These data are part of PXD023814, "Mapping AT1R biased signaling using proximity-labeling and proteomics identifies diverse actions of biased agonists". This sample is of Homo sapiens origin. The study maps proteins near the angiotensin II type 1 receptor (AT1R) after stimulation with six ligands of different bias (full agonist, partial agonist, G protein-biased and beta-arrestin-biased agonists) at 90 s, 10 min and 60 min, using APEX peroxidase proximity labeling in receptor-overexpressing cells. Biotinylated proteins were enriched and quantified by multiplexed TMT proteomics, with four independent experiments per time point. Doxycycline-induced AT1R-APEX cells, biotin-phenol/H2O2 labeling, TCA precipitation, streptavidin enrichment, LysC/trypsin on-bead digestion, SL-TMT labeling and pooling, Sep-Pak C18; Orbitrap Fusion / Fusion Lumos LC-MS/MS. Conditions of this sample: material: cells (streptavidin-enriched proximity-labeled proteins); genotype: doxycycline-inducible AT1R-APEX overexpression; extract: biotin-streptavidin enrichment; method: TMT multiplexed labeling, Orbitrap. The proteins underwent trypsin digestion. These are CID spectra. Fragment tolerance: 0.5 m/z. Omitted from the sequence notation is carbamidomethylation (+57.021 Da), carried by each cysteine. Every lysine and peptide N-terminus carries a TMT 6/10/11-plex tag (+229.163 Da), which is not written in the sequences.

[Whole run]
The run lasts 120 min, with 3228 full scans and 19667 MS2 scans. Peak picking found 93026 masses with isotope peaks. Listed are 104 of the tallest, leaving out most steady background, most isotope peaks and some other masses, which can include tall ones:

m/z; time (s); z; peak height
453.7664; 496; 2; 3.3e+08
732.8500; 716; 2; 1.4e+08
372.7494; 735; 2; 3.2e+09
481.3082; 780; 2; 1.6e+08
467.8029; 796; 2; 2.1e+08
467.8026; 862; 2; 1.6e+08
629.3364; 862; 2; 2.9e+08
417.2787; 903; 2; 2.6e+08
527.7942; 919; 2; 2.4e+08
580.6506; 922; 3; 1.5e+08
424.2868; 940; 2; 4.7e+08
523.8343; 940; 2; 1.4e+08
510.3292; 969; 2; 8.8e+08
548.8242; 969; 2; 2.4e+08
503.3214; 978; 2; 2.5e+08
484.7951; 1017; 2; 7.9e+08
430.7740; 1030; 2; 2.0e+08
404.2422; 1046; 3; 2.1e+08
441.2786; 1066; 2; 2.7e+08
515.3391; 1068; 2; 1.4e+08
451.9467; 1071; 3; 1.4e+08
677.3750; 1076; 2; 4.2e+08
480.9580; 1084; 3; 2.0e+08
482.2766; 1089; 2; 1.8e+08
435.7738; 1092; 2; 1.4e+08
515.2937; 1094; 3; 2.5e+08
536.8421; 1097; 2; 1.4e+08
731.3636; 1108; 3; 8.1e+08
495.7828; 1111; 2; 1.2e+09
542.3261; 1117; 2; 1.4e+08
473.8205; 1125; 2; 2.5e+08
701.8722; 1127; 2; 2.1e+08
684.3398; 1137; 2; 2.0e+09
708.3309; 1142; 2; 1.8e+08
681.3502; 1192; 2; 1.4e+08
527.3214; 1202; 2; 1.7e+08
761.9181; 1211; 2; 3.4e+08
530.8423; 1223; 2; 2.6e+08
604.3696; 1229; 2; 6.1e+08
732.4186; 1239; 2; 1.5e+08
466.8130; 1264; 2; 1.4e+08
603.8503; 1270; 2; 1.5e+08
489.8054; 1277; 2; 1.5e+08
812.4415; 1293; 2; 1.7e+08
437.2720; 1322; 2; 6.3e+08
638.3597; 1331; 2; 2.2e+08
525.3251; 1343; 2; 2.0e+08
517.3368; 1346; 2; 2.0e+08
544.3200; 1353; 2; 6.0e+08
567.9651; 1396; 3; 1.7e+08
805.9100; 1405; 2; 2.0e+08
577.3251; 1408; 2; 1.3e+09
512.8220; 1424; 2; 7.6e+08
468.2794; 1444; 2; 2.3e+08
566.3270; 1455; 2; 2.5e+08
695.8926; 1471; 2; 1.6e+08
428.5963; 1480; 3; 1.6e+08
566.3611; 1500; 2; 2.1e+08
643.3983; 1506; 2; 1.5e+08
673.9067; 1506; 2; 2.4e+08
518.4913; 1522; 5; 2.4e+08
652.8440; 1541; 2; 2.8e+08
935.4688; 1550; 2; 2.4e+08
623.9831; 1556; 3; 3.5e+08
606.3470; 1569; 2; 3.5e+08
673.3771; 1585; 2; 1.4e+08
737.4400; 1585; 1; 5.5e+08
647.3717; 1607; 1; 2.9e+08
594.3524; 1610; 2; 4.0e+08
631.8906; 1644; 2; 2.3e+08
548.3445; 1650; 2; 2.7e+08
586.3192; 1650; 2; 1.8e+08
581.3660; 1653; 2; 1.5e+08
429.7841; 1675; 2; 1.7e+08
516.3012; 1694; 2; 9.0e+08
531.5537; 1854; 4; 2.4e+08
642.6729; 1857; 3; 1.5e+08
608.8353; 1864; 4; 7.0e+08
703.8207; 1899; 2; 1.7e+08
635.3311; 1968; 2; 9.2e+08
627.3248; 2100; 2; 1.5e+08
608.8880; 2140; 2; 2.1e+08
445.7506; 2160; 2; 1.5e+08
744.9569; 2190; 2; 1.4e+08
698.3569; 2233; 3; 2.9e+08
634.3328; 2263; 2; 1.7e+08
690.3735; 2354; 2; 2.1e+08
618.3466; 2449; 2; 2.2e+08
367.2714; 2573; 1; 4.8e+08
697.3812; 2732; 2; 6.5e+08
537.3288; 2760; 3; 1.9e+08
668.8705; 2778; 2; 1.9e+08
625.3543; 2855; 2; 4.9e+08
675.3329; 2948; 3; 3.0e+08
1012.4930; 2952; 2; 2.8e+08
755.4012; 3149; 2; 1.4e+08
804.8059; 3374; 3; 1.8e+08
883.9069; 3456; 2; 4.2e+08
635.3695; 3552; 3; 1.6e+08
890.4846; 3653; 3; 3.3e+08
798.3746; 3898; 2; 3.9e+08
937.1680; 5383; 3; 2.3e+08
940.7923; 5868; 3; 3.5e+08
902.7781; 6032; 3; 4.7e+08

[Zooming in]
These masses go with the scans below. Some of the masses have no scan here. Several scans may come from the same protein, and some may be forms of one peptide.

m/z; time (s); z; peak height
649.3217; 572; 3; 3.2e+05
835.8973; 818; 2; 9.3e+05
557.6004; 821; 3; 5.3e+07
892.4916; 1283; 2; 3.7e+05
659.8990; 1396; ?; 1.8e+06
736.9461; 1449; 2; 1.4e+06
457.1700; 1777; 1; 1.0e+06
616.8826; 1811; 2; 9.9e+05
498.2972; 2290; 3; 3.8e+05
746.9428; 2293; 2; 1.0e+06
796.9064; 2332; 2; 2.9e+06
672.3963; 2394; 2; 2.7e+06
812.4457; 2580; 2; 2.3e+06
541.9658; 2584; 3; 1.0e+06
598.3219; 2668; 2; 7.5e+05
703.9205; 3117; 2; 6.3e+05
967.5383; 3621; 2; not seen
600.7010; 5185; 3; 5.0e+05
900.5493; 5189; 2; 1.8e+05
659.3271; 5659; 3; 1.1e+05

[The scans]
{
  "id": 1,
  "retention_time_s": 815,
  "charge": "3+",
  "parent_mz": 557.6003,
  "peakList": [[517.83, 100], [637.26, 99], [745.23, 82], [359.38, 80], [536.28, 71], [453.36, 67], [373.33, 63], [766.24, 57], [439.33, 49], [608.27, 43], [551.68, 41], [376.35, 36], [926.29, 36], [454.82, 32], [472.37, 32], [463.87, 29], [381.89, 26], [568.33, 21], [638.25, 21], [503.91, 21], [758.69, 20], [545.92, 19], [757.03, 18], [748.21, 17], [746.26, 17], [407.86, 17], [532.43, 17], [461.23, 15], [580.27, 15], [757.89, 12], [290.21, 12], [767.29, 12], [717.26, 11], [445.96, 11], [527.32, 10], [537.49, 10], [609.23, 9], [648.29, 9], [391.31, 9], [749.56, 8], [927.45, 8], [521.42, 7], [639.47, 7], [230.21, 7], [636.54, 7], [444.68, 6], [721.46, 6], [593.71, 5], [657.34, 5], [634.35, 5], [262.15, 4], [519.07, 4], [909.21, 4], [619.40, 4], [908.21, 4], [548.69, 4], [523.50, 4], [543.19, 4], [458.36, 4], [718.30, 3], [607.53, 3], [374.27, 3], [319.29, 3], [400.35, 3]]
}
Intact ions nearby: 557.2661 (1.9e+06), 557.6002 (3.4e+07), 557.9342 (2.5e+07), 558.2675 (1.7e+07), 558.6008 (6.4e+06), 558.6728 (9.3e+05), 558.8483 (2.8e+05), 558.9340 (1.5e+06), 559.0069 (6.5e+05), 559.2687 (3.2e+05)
Fragment ions:
* 376.35 = y1
* 536.28 = y2
* 637.26 = y3
* 319.29 = y3^2
* 766.24 = y4
* 926.29 = y5
* 463.87 = y5^2
* 532.43 = y6^2
* 461.23 = b2
* 608.27 = b3
* 745.23 = b4
* 373.33 = b4^2
* 453.36 = b5^2
* 517.83 = b6^2
* 568.33 = b7^2
* 648.29 = b8^2
* 580.27 = a3
* 551.68 = parent-18^3
* 609.23 = b3 isotope
* 638.25 = y3 isotope
* 746.26 = b4 isotope
* 767.29 = y4 isotope
* 927.45 = y5 isotope
Possible peptides: {"ACFHCETCK": "99%"}
From: LIM and SH3 domain protein 1 (LASP1, Q14847)

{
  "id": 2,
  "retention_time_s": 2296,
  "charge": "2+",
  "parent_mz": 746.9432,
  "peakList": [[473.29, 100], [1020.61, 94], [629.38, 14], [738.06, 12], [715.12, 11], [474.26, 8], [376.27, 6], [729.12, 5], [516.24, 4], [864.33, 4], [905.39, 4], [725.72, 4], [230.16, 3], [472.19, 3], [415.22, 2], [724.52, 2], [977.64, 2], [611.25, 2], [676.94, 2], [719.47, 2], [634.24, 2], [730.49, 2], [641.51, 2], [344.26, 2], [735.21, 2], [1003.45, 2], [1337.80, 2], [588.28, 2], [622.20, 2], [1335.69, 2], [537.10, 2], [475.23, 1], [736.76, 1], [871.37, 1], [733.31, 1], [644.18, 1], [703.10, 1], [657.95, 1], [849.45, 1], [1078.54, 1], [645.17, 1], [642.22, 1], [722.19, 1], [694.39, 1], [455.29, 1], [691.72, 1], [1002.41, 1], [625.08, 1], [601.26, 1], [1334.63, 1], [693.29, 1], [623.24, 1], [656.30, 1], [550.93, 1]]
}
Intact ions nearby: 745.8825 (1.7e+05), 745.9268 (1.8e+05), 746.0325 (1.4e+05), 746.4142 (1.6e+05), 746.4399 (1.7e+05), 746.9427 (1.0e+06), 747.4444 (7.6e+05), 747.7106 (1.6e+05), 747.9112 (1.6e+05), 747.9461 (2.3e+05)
Fragment ions:
* 376.27 = y1
* 473.29 = y2
* 864.33 = y5
* 977.64 = y6
* 415.22 = b2
* 516.24 = b3
* 629.38 = b4
* 905.39 = b6
* 1020.61 = b7
* 611.25 = b4-18
* 724.52 = b5-18
* 738.06 = parent-18^2
* 474.26 = y2 isotope
Possible peptides: {"NATIIYDPK": "99%"}
From: Copper-transporting ATPase 1 (ATP7A, Q04656)

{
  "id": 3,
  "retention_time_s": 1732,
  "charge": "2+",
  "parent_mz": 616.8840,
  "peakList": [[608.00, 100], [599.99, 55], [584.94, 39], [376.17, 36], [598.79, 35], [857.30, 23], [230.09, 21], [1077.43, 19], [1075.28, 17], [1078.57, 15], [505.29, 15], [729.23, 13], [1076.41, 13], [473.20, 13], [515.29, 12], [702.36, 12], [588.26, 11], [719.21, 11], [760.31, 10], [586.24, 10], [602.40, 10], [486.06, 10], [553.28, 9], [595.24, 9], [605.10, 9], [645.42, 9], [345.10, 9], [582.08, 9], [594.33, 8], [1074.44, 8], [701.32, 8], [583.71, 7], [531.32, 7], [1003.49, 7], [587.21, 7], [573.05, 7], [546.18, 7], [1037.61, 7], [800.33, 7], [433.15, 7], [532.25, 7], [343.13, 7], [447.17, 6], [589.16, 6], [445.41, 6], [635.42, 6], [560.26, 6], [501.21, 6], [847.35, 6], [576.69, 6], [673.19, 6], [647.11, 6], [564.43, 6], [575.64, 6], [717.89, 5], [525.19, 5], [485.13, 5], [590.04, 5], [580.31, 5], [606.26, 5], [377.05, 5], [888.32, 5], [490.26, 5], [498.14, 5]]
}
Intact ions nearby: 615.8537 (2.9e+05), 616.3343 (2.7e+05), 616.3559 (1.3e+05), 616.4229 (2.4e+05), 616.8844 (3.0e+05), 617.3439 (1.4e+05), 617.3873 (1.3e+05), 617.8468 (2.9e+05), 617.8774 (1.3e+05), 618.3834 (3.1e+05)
Fragment ions:
* 376.17 = y1
* 447.17 = y2
* 560.26 = y3
* 760.31 = y5
* 345.10 = b1
* 473.20 = b2
* 586.24 = b3
* 673.19 = b4
* 857.30 = b6
* 608.00 = parent-18^2
* 377.05 = y1 isotope
Possible peptides: {"DQLSIAK": "75%"}
From: Inositol polyphosphate 5-phosphatase K (INPP5K, Q9BT40), if the peptide is right

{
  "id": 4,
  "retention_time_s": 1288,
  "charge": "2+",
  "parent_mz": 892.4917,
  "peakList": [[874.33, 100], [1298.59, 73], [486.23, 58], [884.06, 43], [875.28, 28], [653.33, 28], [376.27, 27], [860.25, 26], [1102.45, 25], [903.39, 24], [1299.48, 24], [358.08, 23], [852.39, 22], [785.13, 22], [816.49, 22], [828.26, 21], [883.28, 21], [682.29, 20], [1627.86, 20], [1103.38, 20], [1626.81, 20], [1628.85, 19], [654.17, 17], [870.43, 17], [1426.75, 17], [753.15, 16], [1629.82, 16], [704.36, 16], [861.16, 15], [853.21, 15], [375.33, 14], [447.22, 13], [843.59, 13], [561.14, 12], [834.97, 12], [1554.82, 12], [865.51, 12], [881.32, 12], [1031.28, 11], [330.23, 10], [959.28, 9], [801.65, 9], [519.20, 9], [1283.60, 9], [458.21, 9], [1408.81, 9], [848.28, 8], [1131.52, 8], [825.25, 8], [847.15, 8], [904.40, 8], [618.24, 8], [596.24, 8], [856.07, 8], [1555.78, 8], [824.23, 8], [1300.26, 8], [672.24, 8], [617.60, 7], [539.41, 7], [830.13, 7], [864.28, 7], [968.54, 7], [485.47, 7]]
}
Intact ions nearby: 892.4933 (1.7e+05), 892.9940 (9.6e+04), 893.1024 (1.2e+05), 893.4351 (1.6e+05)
Fragment ions:
* 376.27 = y1
* 539.41 = y2
* 596.24 = y3
* 653.33 = y4
* 816.49 = y5
* 903.39 = y6
* 1031.28 = y7
* 1102.45 = y8
* 1298.59 = y10
* 1426.75 = y11
* 358.08 = b1
* 486.23 = b2
* 682.29 = b4
* 753.15 = b5
* 881.32 = b6
* 968.54 = b7
* 1131.52 = b8
* 864.28 = b6-17
* 330.23 = a1
* 458.21 = a2
* 1408.81 = b11 or y11-18
* 883.28 = parent-18^2
* 904.40 = y6 isotope
* 1103.38 = y8 isotope
* 1299.48 = y10 isotope
Possible peptides: {"QQPVAQSYGGYK": "99%"}
From: LIM and SH3 domain protein 1 (LASP1, Q14847)

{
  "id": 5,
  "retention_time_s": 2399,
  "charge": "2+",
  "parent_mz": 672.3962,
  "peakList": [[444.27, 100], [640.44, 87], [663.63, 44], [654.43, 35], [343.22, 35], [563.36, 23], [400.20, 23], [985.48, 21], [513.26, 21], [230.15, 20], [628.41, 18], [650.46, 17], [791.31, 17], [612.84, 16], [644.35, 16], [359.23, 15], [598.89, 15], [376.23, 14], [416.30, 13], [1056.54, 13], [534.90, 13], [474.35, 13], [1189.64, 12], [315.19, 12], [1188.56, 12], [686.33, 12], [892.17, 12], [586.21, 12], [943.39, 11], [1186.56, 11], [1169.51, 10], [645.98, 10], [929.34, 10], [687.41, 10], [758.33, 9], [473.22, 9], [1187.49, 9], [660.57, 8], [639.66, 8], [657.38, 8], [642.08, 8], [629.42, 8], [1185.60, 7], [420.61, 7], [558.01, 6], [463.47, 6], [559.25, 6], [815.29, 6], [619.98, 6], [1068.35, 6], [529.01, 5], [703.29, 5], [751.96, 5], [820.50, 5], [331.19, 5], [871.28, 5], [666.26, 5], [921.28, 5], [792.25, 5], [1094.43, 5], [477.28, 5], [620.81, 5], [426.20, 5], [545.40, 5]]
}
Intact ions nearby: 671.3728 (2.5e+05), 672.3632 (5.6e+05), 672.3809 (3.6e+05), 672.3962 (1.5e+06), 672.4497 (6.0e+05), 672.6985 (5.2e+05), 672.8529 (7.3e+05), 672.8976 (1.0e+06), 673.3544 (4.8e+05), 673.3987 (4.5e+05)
Fragment ions:
* 657.38 = y5
* 758.33 = y6
* 985.48 = y8
* 359.23 = b1
* 473.22 = b2
* 586.21 = b3
* 815.29 = b5
* 943.39 = b6
* 1056.54 = b7
* 1169.51 = b8
* 331.19 = a1
* 663.63 = parent-18^2
Possible peptides: {"ENLTQQLLR": "99%"}
From: Pleckstrin homology-like domain family B member 2 (PHLDB2, Q86SQ0)

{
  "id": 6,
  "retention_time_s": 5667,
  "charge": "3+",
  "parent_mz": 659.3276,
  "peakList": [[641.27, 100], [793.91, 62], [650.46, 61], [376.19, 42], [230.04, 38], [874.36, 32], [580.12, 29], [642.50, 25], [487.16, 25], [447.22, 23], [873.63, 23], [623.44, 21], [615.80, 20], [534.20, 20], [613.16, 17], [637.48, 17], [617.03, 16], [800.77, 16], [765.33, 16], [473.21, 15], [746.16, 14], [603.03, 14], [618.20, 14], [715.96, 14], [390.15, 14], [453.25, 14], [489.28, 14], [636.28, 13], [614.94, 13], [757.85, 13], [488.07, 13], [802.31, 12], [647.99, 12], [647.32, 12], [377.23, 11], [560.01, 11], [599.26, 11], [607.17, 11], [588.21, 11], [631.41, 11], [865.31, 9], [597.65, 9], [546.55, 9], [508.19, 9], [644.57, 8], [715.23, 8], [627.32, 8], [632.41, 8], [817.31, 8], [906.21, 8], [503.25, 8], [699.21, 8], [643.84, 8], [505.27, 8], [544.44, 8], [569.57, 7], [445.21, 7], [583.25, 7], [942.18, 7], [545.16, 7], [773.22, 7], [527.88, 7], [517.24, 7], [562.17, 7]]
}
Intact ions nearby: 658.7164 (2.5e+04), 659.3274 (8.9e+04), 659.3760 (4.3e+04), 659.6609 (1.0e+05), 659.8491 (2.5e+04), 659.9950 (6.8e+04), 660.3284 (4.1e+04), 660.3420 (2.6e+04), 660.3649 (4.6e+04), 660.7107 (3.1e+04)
Fragment ions:
* 230.04 = y2
* 390.15 = y3
* 503.25 = y4
* 746.16 = y6
* 817.31 = y7
* 874.36 = b6
* 545.16 = b8^2
* 580.12 = b9^2
* 615.80 = b10^2
* 793.91 = b13^2
Possible peptides: {"ALLESMVDAAENLCPN": "90%"}
From: F-actin-uncapping protein LRRC16A (CARMIL1, Q5VZK9)

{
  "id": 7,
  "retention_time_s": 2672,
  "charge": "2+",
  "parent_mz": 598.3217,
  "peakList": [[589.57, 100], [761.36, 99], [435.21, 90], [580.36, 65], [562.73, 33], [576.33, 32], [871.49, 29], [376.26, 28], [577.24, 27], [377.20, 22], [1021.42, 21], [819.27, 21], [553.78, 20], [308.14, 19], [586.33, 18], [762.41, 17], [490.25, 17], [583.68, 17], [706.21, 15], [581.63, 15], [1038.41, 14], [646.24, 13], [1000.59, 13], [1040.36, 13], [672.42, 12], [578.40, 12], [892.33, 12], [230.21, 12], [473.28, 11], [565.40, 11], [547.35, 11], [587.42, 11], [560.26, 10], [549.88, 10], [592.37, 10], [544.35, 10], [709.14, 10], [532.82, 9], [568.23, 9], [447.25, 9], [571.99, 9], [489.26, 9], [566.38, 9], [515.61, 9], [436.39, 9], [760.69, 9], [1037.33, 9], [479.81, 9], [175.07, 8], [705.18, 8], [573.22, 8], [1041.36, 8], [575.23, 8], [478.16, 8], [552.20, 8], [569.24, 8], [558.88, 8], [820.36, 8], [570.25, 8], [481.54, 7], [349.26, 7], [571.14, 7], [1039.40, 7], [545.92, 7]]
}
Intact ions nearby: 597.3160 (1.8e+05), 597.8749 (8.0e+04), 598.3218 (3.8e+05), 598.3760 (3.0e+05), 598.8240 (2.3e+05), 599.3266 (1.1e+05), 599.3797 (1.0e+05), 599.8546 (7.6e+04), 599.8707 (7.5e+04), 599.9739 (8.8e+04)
Fragment ions:
* 175.07 = y1
* 435.21 = y3
* 706.21 = y6
* 819.27 = y7
* 377.20 = b1
* 490.25 = b2
* 547.35 = b3
* 646.24 = b4
* 761.36 = b5
* 892.33 = b6
* 1021.42 = b7
* 349.26 = a1
* 589.57 = parent-18^2
* 436.39 = y3 isotope
* 762.41 = b5 isotope
* 820.36 = y7 isotope
Possible peptides: {"FLGVDMER": "90%"}
From: Ras GTPase-activating-like protein IQGAP3 (IQGAP3, Q86VI3)

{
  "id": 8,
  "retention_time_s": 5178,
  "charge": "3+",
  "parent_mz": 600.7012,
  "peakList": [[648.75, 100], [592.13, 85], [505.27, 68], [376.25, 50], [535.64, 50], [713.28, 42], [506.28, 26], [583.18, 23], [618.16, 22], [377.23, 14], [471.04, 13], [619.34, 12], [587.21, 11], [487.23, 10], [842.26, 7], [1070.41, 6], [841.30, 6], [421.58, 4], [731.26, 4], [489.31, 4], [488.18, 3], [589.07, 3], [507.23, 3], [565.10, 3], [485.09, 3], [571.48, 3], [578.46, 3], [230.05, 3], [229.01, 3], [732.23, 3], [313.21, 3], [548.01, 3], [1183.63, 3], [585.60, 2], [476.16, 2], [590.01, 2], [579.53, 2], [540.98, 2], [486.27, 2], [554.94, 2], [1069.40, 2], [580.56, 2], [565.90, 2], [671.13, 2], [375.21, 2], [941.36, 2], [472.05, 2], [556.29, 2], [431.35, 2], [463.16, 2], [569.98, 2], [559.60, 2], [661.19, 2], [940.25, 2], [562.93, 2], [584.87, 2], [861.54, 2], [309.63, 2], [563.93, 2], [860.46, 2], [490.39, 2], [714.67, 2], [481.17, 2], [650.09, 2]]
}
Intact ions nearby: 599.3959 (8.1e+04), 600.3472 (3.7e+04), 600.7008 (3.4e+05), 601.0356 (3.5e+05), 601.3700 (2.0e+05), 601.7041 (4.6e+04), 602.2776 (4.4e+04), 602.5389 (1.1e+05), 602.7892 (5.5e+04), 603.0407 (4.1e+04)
Fragment ions:
* 376.25 = y1
* 505.27 = y2
* 618.16 = y3
* 731.26 = y4
* 565.10 = y8^2
* 671.13 = b4
* 841.30 = b6
* 1069.40 = b8
* 535.64 = b8^2
* 592.13 = b9^2
* 648.75 = b10^2
* 713.28 = b11^2
* 487.23 = y2-18
* 842.26 = y5-18
* 471.04 = b7^2 or y6-18^2
* 583.18 = b9-18^2 or b9-17^2
* 377.23 = y1 isotope
* 506.28 = y2 isotope
* 619.34 = y3 isotope
Possible peptides: {"AQELGLVELLEK": "99%"}
From: Ras GTPase-activating-like protein IQGAP3 (IQGAP3, Q86VI3)

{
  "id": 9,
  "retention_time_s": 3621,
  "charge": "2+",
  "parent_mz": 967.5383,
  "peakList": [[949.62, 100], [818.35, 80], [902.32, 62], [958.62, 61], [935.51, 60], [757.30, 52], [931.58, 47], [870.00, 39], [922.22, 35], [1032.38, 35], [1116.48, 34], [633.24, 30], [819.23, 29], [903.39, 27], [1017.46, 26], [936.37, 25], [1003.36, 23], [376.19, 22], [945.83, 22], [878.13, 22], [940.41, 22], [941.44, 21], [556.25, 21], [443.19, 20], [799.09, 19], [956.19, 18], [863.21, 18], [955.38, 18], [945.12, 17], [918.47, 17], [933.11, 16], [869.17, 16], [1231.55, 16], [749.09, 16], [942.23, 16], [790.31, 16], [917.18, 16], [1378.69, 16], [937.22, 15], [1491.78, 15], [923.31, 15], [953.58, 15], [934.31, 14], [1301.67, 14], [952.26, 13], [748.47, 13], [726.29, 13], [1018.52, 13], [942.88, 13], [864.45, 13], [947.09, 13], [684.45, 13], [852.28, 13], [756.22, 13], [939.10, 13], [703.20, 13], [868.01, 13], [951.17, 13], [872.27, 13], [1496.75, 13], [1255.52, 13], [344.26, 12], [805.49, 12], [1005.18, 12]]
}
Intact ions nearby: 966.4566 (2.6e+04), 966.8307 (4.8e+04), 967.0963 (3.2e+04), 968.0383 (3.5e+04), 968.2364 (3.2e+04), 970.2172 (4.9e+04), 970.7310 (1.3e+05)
Fragment ions:
* 376.19 = y1
* 633.24 = y4
* 902.32 = y7
* 1003.36 = y8
* 1116.48 = y9
* 1231.55 = y10
* 1378.69 = y11
* 1491.78 = y12
* 443.19 = b2
* 556.25 = b3
* 703.20 = b4
* 818.35 = b5
* 931.58 = b6
* 1032.38 = b7
* 1301.67 = b10
* 790.31 = a5
* 958.62 = parent-18^2
* 819.23 = b5 isotope
* 903.39 = y7 isotope
Possible peptides: {"NVIFDITPGDEAGK": "99%"}
From: Ras GTPase-activating-like protein IQGAP3 (IQGAP3, Q86VI3)

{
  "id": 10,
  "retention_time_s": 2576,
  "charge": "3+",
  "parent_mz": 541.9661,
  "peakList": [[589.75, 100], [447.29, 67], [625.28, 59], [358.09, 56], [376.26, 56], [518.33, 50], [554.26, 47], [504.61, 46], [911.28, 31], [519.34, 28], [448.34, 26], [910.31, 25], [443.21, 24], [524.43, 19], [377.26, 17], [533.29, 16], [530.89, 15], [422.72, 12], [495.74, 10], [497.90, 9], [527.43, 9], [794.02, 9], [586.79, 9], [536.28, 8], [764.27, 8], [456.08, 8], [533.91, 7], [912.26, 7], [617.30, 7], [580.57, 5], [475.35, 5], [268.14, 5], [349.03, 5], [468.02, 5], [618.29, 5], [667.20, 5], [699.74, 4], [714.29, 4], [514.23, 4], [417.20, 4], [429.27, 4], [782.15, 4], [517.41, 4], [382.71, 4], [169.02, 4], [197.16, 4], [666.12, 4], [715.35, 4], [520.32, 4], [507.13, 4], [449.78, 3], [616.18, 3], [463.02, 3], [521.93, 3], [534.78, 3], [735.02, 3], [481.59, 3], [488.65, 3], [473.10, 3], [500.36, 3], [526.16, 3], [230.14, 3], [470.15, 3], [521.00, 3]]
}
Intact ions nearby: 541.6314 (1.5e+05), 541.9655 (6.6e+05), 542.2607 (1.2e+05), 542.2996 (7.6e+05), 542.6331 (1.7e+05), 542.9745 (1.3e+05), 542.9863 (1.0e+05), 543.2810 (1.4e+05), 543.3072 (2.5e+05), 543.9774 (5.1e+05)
Fragment ions:
* 376.26 = y1
* 447.29 = y2
* 518.33 = y3
* 358.09 = y5^2
* 422.72 = y6^2
* 910.31 = b6
* 504.61 = b7^2
* 554.26 = b8^2
* 589.75 = b9^2
* 625.28 = b10^2
* 429.27 = y2-18
* 500.36 = y3-18
* 377.26 = y1 isotope
Possible peptides: {"AFSMDEPVAAK": "99%"}
From: G-protein coupled receptor family C group 5 member C (GPRC5C, Q9NQ84)

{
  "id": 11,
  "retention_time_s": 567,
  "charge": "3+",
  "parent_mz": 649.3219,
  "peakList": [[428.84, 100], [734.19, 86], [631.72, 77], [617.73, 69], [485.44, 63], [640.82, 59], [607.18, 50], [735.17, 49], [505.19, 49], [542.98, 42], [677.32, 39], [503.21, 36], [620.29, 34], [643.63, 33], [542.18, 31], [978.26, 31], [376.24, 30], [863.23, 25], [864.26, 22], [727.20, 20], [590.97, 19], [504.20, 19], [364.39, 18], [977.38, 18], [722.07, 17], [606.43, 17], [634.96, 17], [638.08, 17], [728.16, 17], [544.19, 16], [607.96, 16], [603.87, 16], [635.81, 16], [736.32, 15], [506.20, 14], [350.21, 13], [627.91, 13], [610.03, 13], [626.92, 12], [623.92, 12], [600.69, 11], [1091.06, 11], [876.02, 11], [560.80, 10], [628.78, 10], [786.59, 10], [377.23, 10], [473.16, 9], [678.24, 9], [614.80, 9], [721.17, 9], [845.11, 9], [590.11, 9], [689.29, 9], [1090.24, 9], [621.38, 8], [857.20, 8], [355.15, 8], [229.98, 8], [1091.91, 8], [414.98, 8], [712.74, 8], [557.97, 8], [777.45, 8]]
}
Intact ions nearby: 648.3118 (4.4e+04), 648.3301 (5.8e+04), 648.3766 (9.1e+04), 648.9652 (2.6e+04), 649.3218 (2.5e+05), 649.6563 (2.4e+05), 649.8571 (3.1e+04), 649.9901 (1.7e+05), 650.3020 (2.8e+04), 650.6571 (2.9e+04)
Fragment ions:
* 376.24 = y1
* 505.19 = y2
* 620.29 = y3
* 677.32 = y4
* 734.19 = y5
* 863.23 = y6
* 977.38 = y7
* 503.21 = b3
* 590.11 = b4
* 727.20 = b5
* 364.39 = b5^2
* 428.84 = b6^2
* 485.44 = b7^2
* 542.18 = b8^2
* 607.18 = b9^2
* 721.17 = b12^2
* 643.63 = parent-18^3
* 377.23 = y1 isotope
* 506.20 = y2 isotope
* 621.38 = y3 isotope
* 678.24 = y4 isotope
* 735.17 = y5 isotope
Possible peptides: {"GSESHELNEGGDEK": "99%"}
From: F-actin-uncapping protein LRRC16A (CARMIL1, Q5VZK9)

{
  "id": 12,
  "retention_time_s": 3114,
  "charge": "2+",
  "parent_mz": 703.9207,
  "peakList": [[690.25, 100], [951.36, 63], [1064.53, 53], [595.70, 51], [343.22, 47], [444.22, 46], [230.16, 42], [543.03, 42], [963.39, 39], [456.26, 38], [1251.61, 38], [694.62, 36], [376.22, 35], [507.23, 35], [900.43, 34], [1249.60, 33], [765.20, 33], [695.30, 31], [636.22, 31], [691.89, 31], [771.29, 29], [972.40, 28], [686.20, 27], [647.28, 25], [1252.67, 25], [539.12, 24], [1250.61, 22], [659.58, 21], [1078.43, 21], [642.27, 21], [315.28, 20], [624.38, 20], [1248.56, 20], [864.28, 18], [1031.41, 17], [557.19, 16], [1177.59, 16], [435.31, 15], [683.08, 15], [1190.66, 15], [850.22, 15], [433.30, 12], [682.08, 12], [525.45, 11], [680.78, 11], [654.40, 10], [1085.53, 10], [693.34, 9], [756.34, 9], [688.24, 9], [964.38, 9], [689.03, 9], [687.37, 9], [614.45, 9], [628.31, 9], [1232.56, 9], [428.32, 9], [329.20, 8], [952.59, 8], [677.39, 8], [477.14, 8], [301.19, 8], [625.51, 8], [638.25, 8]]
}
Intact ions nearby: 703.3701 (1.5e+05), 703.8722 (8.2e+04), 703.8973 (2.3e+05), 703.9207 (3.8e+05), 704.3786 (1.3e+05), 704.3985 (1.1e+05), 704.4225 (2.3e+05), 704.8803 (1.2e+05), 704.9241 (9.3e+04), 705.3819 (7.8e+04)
Fragment ions:
* 376.22 = y1
* 507.23 = y2
* 636.22 = y3
* 765.20 = y4
* 864.28 = y5
* 951.36 = y6
* 1064.53 = y7
* 343.22 = b1
* 456.26 = b2
* 642.27 = b4
* 771.29 = b5
* 900.43 = b6
* 1031.41 = b7
* 624.38 = b4-18
* 315.28 = a1
* 428.32 = a2
* 694.62 = parent-18^2
* 625.51 = b4-18 isotope
Possible peptides: {"LISVEEMK": "99%"}
From: Copper-transporting ATPase 1 (ATP7A, Q04656)

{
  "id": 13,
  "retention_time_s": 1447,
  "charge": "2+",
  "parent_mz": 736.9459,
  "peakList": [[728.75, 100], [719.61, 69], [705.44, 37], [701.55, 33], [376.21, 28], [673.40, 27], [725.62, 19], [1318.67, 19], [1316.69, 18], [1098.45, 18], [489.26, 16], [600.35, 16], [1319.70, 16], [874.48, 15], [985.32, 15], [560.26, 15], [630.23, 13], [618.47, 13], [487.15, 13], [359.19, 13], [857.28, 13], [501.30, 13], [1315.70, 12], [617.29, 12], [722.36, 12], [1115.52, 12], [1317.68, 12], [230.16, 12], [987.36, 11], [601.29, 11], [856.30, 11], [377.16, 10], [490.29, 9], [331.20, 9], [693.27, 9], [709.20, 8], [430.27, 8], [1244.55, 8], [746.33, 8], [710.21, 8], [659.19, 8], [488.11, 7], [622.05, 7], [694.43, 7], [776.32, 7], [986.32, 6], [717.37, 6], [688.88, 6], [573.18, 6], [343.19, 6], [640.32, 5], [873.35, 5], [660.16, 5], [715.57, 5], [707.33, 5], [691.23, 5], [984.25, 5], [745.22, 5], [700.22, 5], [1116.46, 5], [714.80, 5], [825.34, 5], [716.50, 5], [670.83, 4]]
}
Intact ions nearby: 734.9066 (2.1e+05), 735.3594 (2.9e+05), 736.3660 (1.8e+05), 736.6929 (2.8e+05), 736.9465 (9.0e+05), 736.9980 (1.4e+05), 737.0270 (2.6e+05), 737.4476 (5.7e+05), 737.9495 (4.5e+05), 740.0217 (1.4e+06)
Fragment ions:
* 376.21 = y1
* 489.26 = y2
* 617.29 = y3
* 873.35 = y5
* 359.19 = b1
* 487.15 = b2
* 600.35 = b3
* 856.30 = b5
* 331.20 = a1
* 728.75 = parent-17^2
* 377.16 = y1 isotope
Possible peptides: {"EQLQQQLK": "99%"}
From: Pleckstrin homology-like domain family B member 2 (PHLDB2, Q86SQ0)

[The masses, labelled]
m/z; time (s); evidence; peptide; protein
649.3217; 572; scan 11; GSESHELNEGGDEK; CARMIL1
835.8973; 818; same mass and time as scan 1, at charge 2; ACFHCETCK; LASP1
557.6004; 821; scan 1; ACFHCETCK; LASP1
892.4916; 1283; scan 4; QQPVAQSYGGYK; LASP1
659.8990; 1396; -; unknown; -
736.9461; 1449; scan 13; EQLQQQLK; PHLDB2
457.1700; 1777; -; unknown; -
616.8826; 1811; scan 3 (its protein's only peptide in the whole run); DQLSIAK (uncertain); INPP5K, if the peptide is right (rests on one peptide)
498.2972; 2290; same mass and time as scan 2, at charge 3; NATIIYDPK; ATP7A
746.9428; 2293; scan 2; NATIIYDPK; ATP7A
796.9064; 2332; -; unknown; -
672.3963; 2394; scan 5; ENLTQQLLR; PHLDB2
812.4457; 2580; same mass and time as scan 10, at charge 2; AFSMDEPVAAK; GPRC5C
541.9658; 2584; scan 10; AFSMDEPVAAK; GPRC5C
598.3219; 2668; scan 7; FLGVDMER; IQGAP3
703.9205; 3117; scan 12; LISVEEMK; ATP7A
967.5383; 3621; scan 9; NVIFDITPGDEAGK; IQGAP3
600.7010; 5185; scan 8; AQELGLVELLEK; IQGAP3
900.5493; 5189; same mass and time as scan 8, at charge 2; AQELGLVELLEK; IQGAP3
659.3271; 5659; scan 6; ALLESMVDAAENLCPN; CARMIL1

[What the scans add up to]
- Scans 1 and 4: 2 peptides of LIM and SH3 domain protein 1 (LASP1, Q14847). These scans cover residues 28-36 and 176-187 of its 261 residues.
- Scans 2 and 12: 2 peptides of Copper-transporting ATPase 1 (ATP7A, Q04656). These scans cover residues 47-55 and 219-226 of its 1500 residues.
- Scans 5 and 13: 2 peptides of Pleckstrin homology-like domain family B member 2 (PHLDB2, Q86SQ0). These scans cover residues 702-709 and 741-749 of its 1253 residues.
- Scans 6 and 11: 2 peptides of F-actin-uncapping protein LRRC16A (CARMIL1, Q5VZK9). These scans cover residues 777-792 and 1046-1059 of its 1371 residues.
- Scans 7, 8 and 9: 3 peptides of Ras GTPase-activating-like protein IQGAP3 (IQGAP3, Q86VI3). These scans cover residues 346-357, 1561-1574 and 1581-1588 of its 1631 residues.